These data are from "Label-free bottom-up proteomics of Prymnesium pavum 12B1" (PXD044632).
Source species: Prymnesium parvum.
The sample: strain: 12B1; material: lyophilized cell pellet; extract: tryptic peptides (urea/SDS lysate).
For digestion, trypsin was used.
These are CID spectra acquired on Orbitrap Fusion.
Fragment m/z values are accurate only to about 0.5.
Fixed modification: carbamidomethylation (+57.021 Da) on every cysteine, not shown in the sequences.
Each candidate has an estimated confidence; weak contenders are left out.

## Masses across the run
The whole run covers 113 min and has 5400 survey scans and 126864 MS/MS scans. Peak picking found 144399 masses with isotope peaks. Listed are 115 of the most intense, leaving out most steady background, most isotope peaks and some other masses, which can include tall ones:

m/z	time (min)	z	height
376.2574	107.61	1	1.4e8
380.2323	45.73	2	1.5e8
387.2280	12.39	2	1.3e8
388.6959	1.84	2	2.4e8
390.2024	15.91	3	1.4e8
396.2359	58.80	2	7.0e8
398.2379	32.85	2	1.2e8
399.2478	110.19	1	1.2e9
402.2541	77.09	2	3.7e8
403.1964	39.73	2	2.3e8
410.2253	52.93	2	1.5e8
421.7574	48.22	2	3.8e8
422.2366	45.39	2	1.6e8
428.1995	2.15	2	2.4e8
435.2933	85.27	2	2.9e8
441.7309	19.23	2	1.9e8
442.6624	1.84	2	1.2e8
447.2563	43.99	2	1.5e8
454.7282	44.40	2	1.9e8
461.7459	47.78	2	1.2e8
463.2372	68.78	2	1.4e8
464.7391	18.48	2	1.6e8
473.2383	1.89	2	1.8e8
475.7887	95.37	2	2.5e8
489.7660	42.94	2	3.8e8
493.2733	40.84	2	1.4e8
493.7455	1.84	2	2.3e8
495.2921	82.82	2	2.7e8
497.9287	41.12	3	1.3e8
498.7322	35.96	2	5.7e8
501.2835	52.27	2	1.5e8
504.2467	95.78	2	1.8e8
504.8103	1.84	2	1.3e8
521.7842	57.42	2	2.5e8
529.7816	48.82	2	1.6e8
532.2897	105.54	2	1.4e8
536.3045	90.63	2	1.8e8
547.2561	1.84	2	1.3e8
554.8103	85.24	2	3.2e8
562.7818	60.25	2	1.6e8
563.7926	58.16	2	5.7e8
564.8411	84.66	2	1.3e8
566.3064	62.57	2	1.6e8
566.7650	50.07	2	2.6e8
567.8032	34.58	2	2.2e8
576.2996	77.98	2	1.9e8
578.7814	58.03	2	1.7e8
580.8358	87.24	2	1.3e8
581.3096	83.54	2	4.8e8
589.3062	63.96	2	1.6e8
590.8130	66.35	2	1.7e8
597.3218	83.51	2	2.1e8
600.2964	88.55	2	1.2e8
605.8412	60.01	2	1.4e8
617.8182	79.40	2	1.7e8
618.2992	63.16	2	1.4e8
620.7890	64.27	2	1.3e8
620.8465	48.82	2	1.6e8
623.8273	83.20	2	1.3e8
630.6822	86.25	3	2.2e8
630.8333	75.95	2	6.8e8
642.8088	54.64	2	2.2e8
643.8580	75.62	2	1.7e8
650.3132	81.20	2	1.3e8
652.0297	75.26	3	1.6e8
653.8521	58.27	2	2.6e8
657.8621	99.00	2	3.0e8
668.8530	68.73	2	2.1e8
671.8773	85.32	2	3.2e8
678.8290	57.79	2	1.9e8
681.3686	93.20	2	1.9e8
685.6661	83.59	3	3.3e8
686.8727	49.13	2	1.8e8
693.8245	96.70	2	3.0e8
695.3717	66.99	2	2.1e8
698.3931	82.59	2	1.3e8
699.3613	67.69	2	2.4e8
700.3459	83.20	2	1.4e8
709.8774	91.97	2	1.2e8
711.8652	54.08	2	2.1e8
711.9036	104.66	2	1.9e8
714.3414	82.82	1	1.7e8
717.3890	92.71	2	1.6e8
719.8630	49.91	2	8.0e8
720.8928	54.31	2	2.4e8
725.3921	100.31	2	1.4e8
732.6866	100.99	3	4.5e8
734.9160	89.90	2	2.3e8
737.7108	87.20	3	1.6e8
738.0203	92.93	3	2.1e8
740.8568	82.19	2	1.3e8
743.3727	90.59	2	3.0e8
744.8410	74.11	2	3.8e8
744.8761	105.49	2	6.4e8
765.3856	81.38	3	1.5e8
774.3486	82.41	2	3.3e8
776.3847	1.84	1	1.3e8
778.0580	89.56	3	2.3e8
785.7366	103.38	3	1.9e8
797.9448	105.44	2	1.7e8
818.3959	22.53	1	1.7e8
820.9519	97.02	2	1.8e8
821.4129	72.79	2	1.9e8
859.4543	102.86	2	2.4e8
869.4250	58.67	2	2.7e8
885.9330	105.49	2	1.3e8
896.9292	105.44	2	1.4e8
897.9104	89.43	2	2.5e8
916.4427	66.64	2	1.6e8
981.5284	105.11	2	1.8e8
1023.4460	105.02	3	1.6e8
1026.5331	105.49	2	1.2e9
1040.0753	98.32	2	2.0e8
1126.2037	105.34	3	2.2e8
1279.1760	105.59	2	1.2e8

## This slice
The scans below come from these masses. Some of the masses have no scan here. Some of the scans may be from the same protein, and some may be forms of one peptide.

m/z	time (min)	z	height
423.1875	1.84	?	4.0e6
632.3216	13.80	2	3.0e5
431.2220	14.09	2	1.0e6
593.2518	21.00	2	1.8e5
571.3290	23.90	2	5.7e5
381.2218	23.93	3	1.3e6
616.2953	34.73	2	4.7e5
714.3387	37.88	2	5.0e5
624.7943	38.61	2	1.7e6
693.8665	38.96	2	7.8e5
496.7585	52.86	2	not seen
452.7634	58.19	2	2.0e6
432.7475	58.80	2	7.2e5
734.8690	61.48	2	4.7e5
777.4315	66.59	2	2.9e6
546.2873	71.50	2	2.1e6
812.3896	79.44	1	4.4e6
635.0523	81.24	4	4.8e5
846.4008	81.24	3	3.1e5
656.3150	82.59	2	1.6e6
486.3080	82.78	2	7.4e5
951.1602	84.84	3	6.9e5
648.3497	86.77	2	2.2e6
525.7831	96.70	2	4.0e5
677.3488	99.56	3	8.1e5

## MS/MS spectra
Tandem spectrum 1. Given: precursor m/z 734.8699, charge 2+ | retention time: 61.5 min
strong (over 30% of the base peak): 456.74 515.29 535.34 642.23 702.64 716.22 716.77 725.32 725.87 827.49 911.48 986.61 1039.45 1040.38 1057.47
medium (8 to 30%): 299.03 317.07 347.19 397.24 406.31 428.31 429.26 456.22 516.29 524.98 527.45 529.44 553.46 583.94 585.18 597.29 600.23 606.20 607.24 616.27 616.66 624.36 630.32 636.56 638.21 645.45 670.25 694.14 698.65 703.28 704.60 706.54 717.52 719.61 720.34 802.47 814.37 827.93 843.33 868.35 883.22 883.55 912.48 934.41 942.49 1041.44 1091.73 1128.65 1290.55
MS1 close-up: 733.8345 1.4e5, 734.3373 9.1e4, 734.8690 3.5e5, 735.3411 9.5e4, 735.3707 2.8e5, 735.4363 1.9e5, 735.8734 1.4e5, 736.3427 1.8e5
Best hit: LGVAADDPAAEAAAAR 90%
Source protein: VLRF1 domain-containing protein (AB1Y20_006349, A0AB34J4B1)
Fragment assignments: 317.07 [y3], 827.49 [y9], 942.49 [y10], 1057.47 [y11], 529.44 [y11 2+], 1128.65 [y12], 642.23 [b7], 624.36 [b7-H2O], 725.87 [parent-H2O 2+]

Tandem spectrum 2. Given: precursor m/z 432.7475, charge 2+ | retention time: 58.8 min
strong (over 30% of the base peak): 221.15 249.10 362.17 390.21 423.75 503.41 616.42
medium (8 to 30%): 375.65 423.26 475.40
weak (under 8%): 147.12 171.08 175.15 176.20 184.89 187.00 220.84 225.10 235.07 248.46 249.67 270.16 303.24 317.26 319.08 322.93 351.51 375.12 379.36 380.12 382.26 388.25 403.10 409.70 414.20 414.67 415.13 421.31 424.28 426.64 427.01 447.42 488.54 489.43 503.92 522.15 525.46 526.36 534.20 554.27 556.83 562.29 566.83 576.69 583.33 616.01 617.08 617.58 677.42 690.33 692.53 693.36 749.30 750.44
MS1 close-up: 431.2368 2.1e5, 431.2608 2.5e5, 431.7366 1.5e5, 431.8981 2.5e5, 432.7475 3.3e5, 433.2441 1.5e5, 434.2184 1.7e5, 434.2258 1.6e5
Best hit: TFLLSQR 99%
Source protein: Uncharacterized protein (AB1Y20_021826, A0AB34JML6)
Fragment assignments: 175.15 [y1], 303.24 [y2], 390.21 [y3], 503.41 [y4], 616.42 [y5], 249.10 [b2], 362.17 [b3], 475.40 [b4], 562.29 [b5], 690.33 [b6], 221.15 [a2], 423.75 [parent-H2O 2+]

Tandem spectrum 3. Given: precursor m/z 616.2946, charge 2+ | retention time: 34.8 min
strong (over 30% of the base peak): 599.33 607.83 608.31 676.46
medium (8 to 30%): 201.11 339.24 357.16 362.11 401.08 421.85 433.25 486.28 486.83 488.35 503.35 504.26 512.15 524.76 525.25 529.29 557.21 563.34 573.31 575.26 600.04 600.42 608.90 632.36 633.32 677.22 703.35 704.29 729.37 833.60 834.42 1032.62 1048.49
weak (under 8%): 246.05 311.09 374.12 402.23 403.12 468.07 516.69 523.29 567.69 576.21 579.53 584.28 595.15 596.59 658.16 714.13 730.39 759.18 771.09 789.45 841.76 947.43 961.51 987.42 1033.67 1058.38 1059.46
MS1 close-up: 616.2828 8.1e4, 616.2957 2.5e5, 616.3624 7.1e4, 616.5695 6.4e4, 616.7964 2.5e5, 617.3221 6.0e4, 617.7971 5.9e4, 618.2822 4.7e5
Best hit: ALTDQAEEQAR 99%
Source protein: Cyclic nucleotide-binding domain-containing protein (AB1Y20_021003, A0AB34JIV4)
Fragment assignments: 246.05 [y2], 374.12 [y3], 503.35 [y4], 632.36 [y5], 703.35 [y6], 401.08 [b4], 529.29 [b5], 729.37 [b7], 357.16 [y3-NH3], 486.28 [y4-NH3], 730.39 [b7 isotope]

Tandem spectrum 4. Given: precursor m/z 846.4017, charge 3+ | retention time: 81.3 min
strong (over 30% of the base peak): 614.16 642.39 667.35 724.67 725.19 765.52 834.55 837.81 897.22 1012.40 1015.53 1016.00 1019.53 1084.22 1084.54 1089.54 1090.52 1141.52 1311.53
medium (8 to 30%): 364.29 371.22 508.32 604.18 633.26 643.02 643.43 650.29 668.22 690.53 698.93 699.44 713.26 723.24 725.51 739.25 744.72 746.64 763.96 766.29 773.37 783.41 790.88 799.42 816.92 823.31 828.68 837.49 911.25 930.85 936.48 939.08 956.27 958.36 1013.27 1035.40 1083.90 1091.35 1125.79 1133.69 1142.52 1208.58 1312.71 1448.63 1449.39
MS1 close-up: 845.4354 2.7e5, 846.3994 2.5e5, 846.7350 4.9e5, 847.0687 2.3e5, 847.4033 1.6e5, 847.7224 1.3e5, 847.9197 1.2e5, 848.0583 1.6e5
Best hit: AAEVHGLQVLAHGIEDDDNNYTR 99%
Source protein: Prephenate dehydratase (AB1Y20_011831, A0AB34IK56)
Fragment assignments: 667.35 [y5], 897.22 [y7], 1012.40 [y8], 1141.52 [y9], 1311.53 [y11], 1448.63 [y12], 724.67 [y12 2+], 816.92 [y14 2+], 930.85 [y16 2+], 1015.53 [y18 2+], 1084.22 [y19 2+], 723.24 [y19 3+], 1133.69 [y20 2+], 799.42 [y21 3+], 371.22 [b4], 508.32 [b5], 1089.54 [b11], 614.16 [b12 2+], 642.39 [b13 2+], 698.93 [b14 2+], 650.29 [y5-NH3 or a7], 668.22 [y5 isotope], 1013.27 [y8 isotope], 1142.52 [y9 isotope], 1312.71 [y11 isotope]

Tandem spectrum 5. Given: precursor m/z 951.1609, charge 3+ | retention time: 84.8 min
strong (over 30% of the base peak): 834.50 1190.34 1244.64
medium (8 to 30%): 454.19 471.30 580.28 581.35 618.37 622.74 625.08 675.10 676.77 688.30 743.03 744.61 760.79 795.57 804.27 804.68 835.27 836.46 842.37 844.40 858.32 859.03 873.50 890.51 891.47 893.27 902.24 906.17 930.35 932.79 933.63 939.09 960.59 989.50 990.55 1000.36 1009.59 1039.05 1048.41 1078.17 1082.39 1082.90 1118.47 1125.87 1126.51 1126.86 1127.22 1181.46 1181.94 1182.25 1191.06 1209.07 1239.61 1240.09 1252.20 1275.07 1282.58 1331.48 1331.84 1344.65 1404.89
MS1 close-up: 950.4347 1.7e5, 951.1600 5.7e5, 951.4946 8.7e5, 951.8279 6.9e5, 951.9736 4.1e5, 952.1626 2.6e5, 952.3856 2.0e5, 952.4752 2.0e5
Best hit: SSTPAIRPEPAAALSASPVDVPSTSLSSR 90%
Source protein: Uncharacterized protein (AB1Y20_011355, A0AB34IQB1)
Fragment assignments: 834.50 [y8], 1048.41 [y10], 1244.64 [y12], 1331.48 [y13], 1240.09 [y25 2+], 760.79 [b16 2+], 804.68 [b17 2+], 1009.59 [b21 2+], 1252.20 [b26 2+]

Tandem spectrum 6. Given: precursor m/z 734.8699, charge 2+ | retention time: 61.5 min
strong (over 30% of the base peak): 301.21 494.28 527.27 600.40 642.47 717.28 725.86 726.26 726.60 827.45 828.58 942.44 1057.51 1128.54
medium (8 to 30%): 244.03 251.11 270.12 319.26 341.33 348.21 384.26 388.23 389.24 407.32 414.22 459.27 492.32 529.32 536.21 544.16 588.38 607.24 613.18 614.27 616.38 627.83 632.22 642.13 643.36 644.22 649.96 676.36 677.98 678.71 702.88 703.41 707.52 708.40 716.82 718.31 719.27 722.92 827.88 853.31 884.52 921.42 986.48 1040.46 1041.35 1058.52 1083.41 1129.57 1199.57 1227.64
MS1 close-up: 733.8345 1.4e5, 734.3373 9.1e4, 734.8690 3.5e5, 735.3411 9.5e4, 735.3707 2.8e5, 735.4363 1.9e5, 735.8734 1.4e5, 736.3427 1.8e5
Same precursor as scan 1 and at about the same time. Shared peaks include that scan's y9, y10, y11, y11 2+ and y12.
Best hit: LGVAADDPAAEAAAAR 99%
Source protein: VLRF1 domain-containing protein (AB1Y20_006349, A0AB34J4B1)
Fragment assignments: 388.23 [y4], 459.27 [y5], 588.38 [y6], 827.45 [y9], 414.22 [y9 2+], 942.44 [y10], 1057.51 [y11], 529.32 [y11 2+], 1128.54 [y12], 1199.57 [y13], 600.40 [y13 2+], 649.96 [y14 2+], 270.12 [b3], 341.33 [b4], 527.27 [b6], 1040.46 [y11-NH3], 384.26 [a5], 725.86 [parent-H2O 2+], 1058.52 [y11 isotope], 1129.57 [y12 isotope]

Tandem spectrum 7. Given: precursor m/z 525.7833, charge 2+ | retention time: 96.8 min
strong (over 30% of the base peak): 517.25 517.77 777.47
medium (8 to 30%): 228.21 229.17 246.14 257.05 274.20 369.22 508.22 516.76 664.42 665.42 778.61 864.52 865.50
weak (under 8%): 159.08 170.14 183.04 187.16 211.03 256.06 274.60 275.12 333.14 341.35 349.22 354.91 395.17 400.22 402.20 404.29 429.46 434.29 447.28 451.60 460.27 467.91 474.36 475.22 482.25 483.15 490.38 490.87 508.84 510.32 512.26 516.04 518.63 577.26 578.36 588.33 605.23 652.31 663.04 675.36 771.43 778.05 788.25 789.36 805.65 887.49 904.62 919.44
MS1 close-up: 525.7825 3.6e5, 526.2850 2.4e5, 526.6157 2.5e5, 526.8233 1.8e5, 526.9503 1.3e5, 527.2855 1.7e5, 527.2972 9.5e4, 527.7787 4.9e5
Best hit: WSLSSMIVK 99%
Source protein: Phosphatidylinositol 3-kinase (AB1Y20_019225, A0AB34JR45)
Fragment assignments: 490.38 [y4], 664.42 [y6], 777.47 [y7], 864.52 [y8], 274.20 [b2], 474.36 [b4], 904.62 [b8], 228.21 [y2-H2O], 229.17 [y2-NH3], 341.35 [y3-H2O], 256.06 [b2-H2O], 369.22 [b3-H2O], 246.14 [a2 or y2], 517.25 [parent-H2O 2+], 517.77 [parent-NH3 2+], 665.42 [y6 isotope], 865.50 [y8 isotope]

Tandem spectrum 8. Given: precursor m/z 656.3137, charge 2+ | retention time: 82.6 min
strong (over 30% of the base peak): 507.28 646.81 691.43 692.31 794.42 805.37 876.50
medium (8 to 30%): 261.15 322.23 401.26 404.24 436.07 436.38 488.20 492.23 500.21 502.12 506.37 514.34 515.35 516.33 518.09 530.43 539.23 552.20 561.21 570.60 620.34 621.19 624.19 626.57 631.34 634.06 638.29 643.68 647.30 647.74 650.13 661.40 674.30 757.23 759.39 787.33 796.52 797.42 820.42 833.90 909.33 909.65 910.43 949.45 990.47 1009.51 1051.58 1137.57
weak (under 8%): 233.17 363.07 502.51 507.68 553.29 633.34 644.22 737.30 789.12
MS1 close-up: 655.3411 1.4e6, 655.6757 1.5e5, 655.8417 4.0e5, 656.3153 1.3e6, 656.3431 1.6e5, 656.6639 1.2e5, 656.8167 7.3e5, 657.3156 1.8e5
Best hit: SFQEEAIANFR 99%
Source protein: Prephenate dehydratase (AB1Y20_011831, A0AB34IK56)
Fragment assignments: 322.23 [y2], 436.38 [y3], 507.28 [y4], 620.34 [y5], 691.43 [y6], 820.42 [y7], 949.45 [y8], 539.23 [y9 2+], 363.07 [b3], 492.23 [b4], 805.37 [b7], 876.50 [b8], 990.47 [b9], 1137.57 [b10], 674.30 [b6-H2O], 787.33 [b7-H2O], 647.30 [parent-H2O 2+]

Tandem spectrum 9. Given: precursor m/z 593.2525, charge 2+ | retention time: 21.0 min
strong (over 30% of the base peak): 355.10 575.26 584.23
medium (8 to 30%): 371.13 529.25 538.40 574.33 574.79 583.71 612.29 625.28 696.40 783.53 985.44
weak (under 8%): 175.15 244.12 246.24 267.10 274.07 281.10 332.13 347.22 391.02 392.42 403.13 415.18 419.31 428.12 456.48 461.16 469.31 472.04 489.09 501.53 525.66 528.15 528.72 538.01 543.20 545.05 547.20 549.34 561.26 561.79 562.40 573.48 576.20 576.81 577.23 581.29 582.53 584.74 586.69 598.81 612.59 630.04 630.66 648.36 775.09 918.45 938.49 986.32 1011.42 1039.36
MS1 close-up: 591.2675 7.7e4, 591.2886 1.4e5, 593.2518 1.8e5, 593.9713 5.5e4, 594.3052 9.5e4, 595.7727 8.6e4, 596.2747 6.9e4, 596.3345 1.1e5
Best hit: SADESASYEAR 99%
Source protein: Uncharacterized protein (AB1Y20_002735, A0AB34JBN0)
Fragment assignments: 175.15 [y1], 538.40 [y4], 625.28 [y5], 696.40 [y6], 783.53 [y7], 274.07 [b3], 403.13 [b4], 561.26 [b6], 648.36 [b7], 1011.42 [b10], 543.20 [b6-H2O], 584.23 [parent-H2O 2+]

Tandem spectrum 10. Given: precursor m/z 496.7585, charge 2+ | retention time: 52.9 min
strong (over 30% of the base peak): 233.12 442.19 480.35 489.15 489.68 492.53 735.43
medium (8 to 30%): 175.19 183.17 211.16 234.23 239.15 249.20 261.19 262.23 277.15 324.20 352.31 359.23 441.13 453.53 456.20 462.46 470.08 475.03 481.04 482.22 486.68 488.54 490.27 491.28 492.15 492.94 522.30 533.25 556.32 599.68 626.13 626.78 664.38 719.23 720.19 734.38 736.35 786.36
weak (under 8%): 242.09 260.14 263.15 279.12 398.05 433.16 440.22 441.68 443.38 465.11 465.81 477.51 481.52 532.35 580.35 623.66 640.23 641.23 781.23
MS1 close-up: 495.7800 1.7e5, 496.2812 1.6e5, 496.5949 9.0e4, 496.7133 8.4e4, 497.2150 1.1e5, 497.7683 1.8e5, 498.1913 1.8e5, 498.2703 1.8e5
Best hit: unknown

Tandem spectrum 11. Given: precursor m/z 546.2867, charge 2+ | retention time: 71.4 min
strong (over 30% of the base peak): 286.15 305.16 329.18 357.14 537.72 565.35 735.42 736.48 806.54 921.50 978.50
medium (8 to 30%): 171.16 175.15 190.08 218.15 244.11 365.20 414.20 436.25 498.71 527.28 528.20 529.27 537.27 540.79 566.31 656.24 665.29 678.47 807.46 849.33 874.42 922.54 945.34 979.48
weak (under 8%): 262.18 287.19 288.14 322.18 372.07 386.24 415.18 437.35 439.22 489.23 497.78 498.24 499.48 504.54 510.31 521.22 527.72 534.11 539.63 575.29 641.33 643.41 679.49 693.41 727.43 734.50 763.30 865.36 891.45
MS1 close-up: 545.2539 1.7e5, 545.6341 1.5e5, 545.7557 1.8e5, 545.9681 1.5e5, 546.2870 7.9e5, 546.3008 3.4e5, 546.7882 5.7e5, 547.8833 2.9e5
Best hit: IGDAGIEAFAK 99%
Source protein: Uncharacterized protein (AB1Y20_005434, A0AB34J694)
Fragment assignments: 218.15 [y2], 365.20 [y3], 436.25 [y4], 565.35 [y5], 678.47 [y6], 735.42 [y7], 806.54 [y8], 921.50 [y9], 978.50 [y10], 171.16 [b2], 286.15 [b3], 357.14 [b4], 414.20 [b5], 527.28 [b6], 656.24 [b7], 727.43 [b8], 874.42 [b9], 945.34 [b10], 510.31 [b6-NH3], 329.18 [a4], 386.24 [a5], 537.72 [parent-H2O 2+], 415.18 [b5 isotope], 437.35 [y4 isotope], 566.31 [y5 isotope], 679.49 [y6 isotope], 736.48 [y7 isotope], 807.46 [y8 isotope], 922.54 [y9 isotope], 979.48 [y10 isotope]

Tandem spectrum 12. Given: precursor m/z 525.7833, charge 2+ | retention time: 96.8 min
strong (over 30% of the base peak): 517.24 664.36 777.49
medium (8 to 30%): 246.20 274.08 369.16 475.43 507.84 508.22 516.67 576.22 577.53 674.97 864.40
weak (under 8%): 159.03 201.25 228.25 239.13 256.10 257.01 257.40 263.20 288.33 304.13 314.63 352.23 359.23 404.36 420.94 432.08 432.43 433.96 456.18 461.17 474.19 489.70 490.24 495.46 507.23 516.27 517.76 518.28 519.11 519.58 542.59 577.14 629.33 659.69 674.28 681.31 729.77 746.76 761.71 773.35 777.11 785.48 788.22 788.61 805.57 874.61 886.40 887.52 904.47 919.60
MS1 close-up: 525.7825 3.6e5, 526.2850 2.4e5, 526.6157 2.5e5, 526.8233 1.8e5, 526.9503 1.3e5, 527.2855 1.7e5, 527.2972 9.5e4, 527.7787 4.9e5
Same precursor as scan 7 and at about the same time. Recurring here: that scan's b2, b4, b8, y4, y6, y7 and y8.
Best hit: WSLSSMIVK 99%
Source protein: Phosphatidylinositol 3-kinase (AB1Y20_019225, A0AB34JR45)
Fragment assignments: 246.20 [y2], 490.24 [y4], 577.53 [y5], 664.36 [y6], 777.49 [y7], 864.40 [y8], 274.08 [b2], 474.19 [b4], 904.47 [b8], 228.25 [y2-H2O], 256.10 [b2-H2O], 369.16 [b3-H2O], 456.18 [b4-H2O], 674.28 [b6-H2O], 886.40 [b8-H2O], 517.24 [parent-H2O 2+], 887.52 [b8-H2O isotope]

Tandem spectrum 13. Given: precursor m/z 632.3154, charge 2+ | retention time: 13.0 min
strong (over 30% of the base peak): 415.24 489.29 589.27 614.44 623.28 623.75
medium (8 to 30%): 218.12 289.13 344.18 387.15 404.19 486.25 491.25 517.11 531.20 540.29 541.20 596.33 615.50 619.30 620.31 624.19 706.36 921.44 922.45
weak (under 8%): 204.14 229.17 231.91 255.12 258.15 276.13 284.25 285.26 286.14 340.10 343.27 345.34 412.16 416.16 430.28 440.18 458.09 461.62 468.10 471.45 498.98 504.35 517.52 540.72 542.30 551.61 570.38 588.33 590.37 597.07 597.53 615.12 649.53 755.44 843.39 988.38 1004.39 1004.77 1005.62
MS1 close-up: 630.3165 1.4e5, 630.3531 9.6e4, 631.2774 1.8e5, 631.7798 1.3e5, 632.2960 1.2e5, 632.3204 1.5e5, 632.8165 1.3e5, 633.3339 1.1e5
Best hit: LASASQSGASTQR 99%
Source protein: Sideroflexin (AB1Y20_009219, A0AB34K1H8)
Fragment assignments: 404.19 [y3], 491.25 [y4], 619.30 [y6], 706.36 [y7], 921.44 [y9], 343.27 [b4], 430.28 [b5], 285.26 [y2-H2O], 286.14 [y2-NH3], 387.15 [y3-NH3], 531.20 [y11-H2O 2+], 412.16 [b5-H2O], 755.44 [b9-H2O], 843.39 [b10-NH3], 540.29 [b6-H2O or y11 2+], 623.28 [parent-H2O 2+], 620.31 [y6 isotope]

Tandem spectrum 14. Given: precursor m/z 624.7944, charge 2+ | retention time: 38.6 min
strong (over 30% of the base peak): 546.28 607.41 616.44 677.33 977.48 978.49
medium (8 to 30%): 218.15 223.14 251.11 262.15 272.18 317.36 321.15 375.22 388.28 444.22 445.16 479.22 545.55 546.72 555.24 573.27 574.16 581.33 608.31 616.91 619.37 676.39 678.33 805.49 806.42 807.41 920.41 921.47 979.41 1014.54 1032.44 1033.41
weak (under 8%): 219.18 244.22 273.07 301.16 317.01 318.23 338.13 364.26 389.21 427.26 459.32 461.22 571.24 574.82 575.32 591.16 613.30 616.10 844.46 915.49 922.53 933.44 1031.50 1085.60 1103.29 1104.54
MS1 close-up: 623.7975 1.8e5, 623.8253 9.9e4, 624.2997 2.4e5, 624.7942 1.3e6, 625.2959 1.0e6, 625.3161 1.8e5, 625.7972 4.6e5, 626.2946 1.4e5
Best hit: TGIGDEGCAAVAK 99%
Source protein: Uncharacterized protein (AB1Y20_005434, A0AB34J694)
Fragment assignments: 218.15 [y2], 317.36 [y3], 388.28 [y4], 459.32 [y5], 619.37 [y6], 676.39 [y7], 805.49 [y8], 920.41 [y9], 977.48 [y10], 272.18 [b3], 444.22 [b5], 573.27 [b6], 1031.50 [b11], 427.26 [b5-NH3], 555.24 [b6-H2O], 613.30 [b7-NH3], 244.22 [a3], 301.16 [a4]

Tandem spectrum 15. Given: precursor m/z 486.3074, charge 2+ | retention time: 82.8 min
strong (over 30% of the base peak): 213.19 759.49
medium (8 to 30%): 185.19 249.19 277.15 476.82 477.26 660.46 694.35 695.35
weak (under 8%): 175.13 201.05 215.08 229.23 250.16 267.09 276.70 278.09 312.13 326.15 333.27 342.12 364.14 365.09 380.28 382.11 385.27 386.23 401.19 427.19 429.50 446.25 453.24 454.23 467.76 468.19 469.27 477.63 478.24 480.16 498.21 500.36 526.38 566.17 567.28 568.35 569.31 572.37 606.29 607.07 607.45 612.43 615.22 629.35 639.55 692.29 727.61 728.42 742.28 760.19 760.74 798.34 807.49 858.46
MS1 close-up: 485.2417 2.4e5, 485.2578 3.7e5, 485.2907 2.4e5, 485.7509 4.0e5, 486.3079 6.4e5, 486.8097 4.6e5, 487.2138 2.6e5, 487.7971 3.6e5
Best hit: LVVDVLSVK 99%
Source protein: Prephenate dehydratase (AB1Y20_011831, A0AB34IK56)
Fragment assignments: 333.27 [y3], 446.25 [y4], 660.46 [y6], 759.49 [y7], 380.28 [y7 2+], 213.19 [b2], 312.13 [b3], 526.38 [b5], 639.55 [b6], 185.19 [a2], 477.26 [parent-H2O 2+]

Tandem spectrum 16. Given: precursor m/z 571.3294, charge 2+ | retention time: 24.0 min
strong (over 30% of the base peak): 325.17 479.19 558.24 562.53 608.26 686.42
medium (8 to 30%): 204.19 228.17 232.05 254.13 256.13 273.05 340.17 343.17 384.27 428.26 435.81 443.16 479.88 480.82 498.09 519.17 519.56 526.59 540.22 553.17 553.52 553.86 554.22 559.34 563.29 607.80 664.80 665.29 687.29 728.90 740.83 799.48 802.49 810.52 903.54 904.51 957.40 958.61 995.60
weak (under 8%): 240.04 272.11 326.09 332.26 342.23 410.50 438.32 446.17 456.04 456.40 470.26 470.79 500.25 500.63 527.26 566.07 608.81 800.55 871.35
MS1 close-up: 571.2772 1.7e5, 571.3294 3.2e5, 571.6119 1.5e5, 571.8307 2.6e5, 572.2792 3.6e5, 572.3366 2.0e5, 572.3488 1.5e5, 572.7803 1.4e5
Best hit: ALSAIKPENAK 99%
Source protein: Uncharacterized protein (AB1Y20_005434, A0AB34J694)
Fragment assignments: 332.26 [y3], 558.24 [y5], 686.42 [y6], 799.48 [y7], 435.81 [y8 2+], 957.40 [y9], 479.19 [y9 2+], 272.11 [b3], 343.17 [b4], 456.40 [b5], 810.52 [b8], 995.60 [b10], 443.16 [y4-H2O], 540.22 [y5-H2O], 254.13 [b3-H2O], 325.17 [b4-H2O], 438.32 [b5-H2O], 562.53 [parent-H2O 2+], 559.34 [y5 isotope], 687.29 [y6 isotope], 800.55 [y7 isotope]

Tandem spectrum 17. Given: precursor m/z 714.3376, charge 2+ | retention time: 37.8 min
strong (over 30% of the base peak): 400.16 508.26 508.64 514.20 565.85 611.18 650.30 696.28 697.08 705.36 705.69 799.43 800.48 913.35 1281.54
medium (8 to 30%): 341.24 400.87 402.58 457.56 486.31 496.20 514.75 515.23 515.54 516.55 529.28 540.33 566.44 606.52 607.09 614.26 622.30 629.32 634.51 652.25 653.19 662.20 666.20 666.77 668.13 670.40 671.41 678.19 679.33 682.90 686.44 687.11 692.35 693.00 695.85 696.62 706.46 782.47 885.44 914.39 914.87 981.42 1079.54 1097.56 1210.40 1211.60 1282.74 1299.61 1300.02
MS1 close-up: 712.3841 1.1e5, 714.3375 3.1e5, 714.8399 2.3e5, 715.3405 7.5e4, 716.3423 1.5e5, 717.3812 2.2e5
Best hit: (pyro)-QADDTDQRPSLAK 99%
Source protein: K Homology domain-containing protein (AB1Y20_015975, A0AB34K2A1)
Fragment assignments: 671.41 [y6], 799.43 [y7], 400.16 [y7 2+], 508.26 [y9 2+], 565.85 [y10 2+], 514.20 [b5], 629.32 [b6], 913.35 [b8], 1097.56 [b10], 1210.40 [b11], 1281.54 [b12], 782.47 [y7-NH3], 1299.61 [y12-NH3], 496.20 [b5-H2O], 611.18 [b6-H2O], 705.36 [parent-H2O 2+], 800.48 [y7 isotope]

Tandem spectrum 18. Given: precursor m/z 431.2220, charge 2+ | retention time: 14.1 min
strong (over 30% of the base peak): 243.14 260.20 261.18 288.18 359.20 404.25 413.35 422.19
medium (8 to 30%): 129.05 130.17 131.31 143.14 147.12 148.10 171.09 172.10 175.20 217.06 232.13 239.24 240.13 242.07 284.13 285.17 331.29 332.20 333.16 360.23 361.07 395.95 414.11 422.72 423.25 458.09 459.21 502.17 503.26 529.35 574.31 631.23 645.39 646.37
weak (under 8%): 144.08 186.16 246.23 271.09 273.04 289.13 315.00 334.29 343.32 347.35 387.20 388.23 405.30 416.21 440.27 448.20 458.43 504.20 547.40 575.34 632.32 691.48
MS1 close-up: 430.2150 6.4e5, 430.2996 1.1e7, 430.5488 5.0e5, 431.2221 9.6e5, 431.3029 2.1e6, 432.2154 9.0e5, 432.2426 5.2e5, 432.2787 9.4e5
Best hit: DTAAVASAR 99%
Source protein: Prephenate dehydratase (AB1Y20_011831, A0AB34IK56)
Fragment assignments: 175.20 [y1], 246.23 [y2], 333.16 [y3], 404.25 [y4], 503.26 [y5], 574.31 [y6], 645.39 [y7], 217.06 [b2], 288.18 [b3], 359.20 [b4], 529.35 [b6], 387.20 [y4-NH3], 271.09 [b3-NH3], 440.27 [b5-H2O], 260.20 [a3], 422.19 [parent-H2O 2+], 405.30 [y4 isotope], 504.20 [y5 isotope], 575.34 [y6 isotope]

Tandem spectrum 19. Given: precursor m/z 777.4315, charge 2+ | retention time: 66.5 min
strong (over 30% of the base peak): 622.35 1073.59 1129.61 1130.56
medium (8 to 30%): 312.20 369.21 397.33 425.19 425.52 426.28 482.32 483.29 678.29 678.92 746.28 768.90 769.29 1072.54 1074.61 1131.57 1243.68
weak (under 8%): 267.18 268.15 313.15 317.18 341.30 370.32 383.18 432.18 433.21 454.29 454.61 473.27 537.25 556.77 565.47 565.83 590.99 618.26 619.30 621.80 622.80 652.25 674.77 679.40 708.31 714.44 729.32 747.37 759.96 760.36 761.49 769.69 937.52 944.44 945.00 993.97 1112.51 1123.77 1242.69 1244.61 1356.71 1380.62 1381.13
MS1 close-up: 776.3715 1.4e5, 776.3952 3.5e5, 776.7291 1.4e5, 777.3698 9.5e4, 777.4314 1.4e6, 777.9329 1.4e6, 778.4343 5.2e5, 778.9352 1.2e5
Best hit: VVIIGPTQQSVDAAR 99%
Source protein: K Homology domain-containing protein (AB1Y20_015975, A0AB34K2A1)
Fragment assignments: 317.18 [y3], 432.18 [y4], 618.26 [y6], 746.28 [y7], 1072.54 [y10], 1129.61 [y11], 565.47 [y11 2+], 1242.69 [y12], 621.80 [y12 2+], 678.29 [y13 2+], 312.20 [b3], 425.52 [b4], 482.32 [b5], 729.32 [y7-NH3], 1112.51 [y11-NH3], 397.33 [a4], 454.29 [a5], 769.29 [parent-NH3 2+]

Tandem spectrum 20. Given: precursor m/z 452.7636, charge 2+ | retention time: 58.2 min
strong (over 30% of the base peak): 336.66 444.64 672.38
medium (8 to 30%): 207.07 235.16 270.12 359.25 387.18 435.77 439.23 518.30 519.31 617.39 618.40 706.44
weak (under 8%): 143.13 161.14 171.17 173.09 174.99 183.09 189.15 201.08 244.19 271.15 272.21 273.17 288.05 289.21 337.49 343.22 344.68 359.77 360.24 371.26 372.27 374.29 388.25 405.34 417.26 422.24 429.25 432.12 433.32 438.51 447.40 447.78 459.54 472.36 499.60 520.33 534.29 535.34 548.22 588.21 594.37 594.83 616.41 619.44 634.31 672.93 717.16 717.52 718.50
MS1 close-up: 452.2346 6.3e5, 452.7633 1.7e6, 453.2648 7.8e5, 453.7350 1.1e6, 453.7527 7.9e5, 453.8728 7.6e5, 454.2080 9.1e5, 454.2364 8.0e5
Best hit: TSVVFVPR 99%
Source protein: Prephenate dehydratase (AB1Y20_011831, A0AB34IK56)
Fragment assignments: 272.21 [y2], 371.26 [y3], 518.30 [y4], 617.39 [y5], 189.15 [b2], 387.18 [b4], 534.29 [b5], 171.17 [b2-H2O], 270.12 [b3-H2O], 444.64 [parent-NH3 2+]

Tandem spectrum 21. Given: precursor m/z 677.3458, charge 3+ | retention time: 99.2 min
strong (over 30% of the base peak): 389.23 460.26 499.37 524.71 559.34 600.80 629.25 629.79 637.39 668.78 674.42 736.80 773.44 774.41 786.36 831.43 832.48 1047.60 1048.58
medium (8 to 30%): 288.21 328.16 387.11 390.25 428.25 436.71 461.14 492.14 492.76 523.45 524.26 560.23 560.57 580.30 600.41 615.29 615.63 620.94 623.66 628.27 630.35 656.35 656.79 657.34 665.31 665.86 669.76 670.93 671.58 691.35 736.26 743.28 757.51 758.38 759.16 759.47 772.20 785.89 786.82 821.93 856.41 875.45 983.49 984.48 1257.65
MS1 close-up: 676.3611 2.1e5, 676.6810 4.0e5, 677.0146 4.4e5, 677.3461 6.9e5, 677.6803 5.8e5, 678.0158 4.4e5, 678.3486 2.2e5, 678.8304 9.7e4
Best hit: VHFLGGGYPDDVVDVATLR 99%
Source protein: K Homology domain-containing protein (AB1Y20_015975, A0AB34K2A1)
Fragment assignments: 288.21 [y2], 389.23 [y3], 460.26 [y4], 559.34 [y5], 674.42 [y6], 773.44 [y7], 436.71 [y8 2+], 600.80 [y11 2+], 831.43 [b8], 1257.65 [b12], 629.79 [b12 2+], 736.80 [b14 2+], 786.36 [b15 2+], 656.35 [y6-H2O], 758.38 [y15-H2O 2+], 671.58 [parent-H2O 3+], 390.25 [y3 isotope], 461.14 [y4 isotope], 560.23 [y5 isotope], 774.41 [y7 isotope], 832.48 [b8 isotope]

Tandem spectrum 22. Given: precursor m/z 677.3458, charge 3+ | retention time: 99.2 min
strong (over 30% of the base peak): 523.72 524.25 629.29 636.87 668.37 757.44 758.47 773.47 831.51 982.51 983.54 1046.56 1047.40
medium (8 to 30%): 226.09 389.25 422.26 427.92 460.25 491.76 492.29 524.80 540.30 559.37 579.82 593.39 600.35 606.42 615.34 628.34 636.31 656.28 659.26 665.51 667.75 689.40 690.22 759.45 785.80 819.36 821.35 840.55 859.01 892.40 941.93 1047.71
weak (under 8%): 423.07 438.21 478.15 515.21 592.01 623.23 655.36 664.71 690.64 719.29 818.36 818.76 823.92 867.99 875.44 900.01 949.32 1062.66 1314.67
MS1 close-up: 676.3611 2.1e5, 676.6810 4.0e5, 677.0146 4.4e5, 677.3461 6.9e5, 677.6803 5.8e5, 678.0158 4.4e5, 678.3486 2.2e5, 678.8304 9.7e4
The same precursor as scan 21 and at about the same time. The peaks in common include that scan's b8, b12 2+, y3, y4, y5, y7 and y11 2+.
Best hit: VHFLGGGYPDDVVDVATLR 90%
Source protein: K Homology domain-containing protein (AB1Y20_015975, A0AB34K2A1)
Fragment assignments: 389.25 [y3], 460.25 [y4], 559.37 [y5], 773.47 [y7], 600.35 [y11 2+], 823.92 [y16 2+], 668.37 [b7], 831.51 [b8], 579.82 [b11 2+], 629.29 [b12 2+], 785.80 [b15 2+], 821.35 [b16 2+], 593.39 [b6-H2O]

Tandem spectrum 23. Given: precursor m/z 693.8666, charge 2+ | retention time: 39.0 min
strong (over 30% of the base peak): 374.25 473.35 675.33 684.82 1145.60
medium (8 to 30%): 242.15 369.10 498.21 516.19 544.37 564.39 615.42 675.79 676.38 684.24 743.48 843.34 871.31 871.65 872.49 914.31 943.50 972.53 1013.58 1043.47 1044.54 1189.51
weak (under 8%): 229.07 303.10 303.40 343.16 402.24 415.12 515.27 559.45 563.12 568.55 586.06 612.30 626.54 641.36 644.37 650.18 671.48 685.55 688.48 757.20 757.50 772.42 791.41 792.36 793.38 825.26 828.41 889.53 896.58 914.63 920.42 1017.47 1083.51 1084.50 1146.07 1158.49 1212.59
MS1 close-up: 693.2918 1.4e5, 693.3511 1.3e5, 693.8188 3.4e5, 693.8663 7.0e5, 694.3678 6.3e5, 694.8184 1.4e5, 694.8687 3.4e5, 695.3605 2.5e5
Best hit: LQTTAEQAAVAQR 99%
Source protein: Uncharacterized protein (AB1Y20_021826, A0AB34JML6)
Fragment assignments: 303.10 [y2], 374.25 [y3], 473.35 [y4], 544.37 [y5], 615.42 [y6], 743.48 [y7], 872.49 [y8], 943.50 [y9], 1044.54 [y10], 1145.60 [y11], 242.15 [b2], 343.16 [b3], 515.27 [b5], 644.37 [b6], 772.42 [b7], 843.34 [b8], 914.63 [b9], 1013.58 [b10], 1212.59 [b12], 564.39 [y11-H2O 2+], 498.21 [b5-NH3], 896.58 [b9-H2O], 684.82 [parent-H2O 2+]

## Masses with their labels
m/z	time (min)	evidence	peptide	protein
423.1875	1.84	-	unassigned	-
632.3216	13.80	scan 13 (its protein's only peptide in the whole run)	LASASQSGASTQR	Sideroflexin (A0AB34K1H8) (rests on one peptide)
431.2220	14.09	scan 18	DTAAVASAR	Prephenate dehydratase (A0AB34IK56)
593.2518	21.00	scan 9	SADESASYEAR	Uncharacterized protein (A0AB34JBN0)
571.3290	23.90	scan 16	ALSAIKPENAK	Uncharacterized protein (A0AB34J694)
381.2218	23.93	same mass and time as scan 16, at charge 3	ALSAIKPENAK	Uncharacterized protein (A0AB34J694)
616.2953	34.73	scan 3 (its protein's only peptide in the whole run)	ALTDQAEEQAR	Cyclic nucleotide-binding domain-containing protein (A0AB34JIV4) (rests on one peptide)
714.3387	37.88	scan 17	(pyro)-QADDTDQRPSLAK	K Homology domain-containing protein (A0AB34K2A1)
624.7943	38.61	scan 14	TGIGDEGCAAVAK	Uncharacterized protein (A0AB34J694)
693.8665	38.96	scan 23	LQTTAEQAAVAQR	Uncharacterized protein (A0AB34JML6)
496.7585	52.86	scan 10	unassigned	-
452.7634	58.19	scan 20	TSVVFVPR	Prephenate dehydratase (A0AB34IK56)
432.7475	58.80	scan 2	TFLLSQR	Uncharacterized protein (A0AB34JML6)
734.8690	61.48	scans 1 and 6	LGVAADDPAAEAAAAR	VLRF1 domain-containing protein (A0AB34J4B1)
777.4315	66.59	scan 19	VVIIGPTQQSVDAAR	K Homology domain-containing protein (A0AB34K2A1)
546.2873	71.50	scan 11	IGDAGIEAFAK	Uncharacterized protein (A0AB34J694)
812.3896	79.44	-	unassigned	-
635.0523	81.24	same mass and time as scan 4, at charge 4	AAEVHGLQVLAHGIEDDDNNYTR	Prephenate dehydratase (A0AB34IK56)
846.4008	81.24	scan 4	AAEVHGLQVLAHGIEDDDNNYTR	Prephenate dehydratase (A0AB34IK56)
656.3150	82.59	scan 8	SFQEEAIANFR	Prephenate dehydratase (A0AB34IK56)
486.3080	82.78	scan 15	LVVDVLSVK	Prephenate dehydratase (A0AB34IK56)
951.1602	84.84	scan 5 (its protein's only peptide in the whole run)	SSTPAIRPEPAAALSASPVDVPSTSLSSR	Uncharacterized protein (A0AB34IQB1) (rests on one peptide)
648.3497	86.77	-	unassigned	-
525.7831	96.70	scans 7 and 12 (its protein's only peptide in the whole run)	WSLSSMIVK	Phosphatidylinositol 3-kinase (A0AB34JR45) (rests on one peptide)
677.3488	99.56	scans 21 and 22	VHFLGGGYPDDVVDVATLR	K Homology domain-containing protein (A0AB34K2A1)

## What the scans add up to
- Scans 2 and 23: 2 peptides of Uncharacterized protein (AB1Y20_021826, A0AB34JML6). These scans cover residues 381-393 and 427-433 of its 492 residues.
- Scans 4, 8, 15, 18 and 20: 5 peptides of Prephenate dehydratase (AB1Y20_011831, A0AB34IK56). These scans cover residues 148-179, 198-205, 427-435 and 886-896 of its 997 residues.
- Scans 11, 14 and 16: 3 peptides of Uncharacterized protein (AB1Y20_005434, A0AB34J694). These scans cover residues 103-113, 120-132 and 177-187 of its 333 residues.
- Scans 17, 19, 21 and 22: 3 peptides of K Homology domain-containing protein (AB1Y20_015975, A0AB34K2A1). These scans cover residues 291-309, 460-474 and 613-625 of its 793 residues.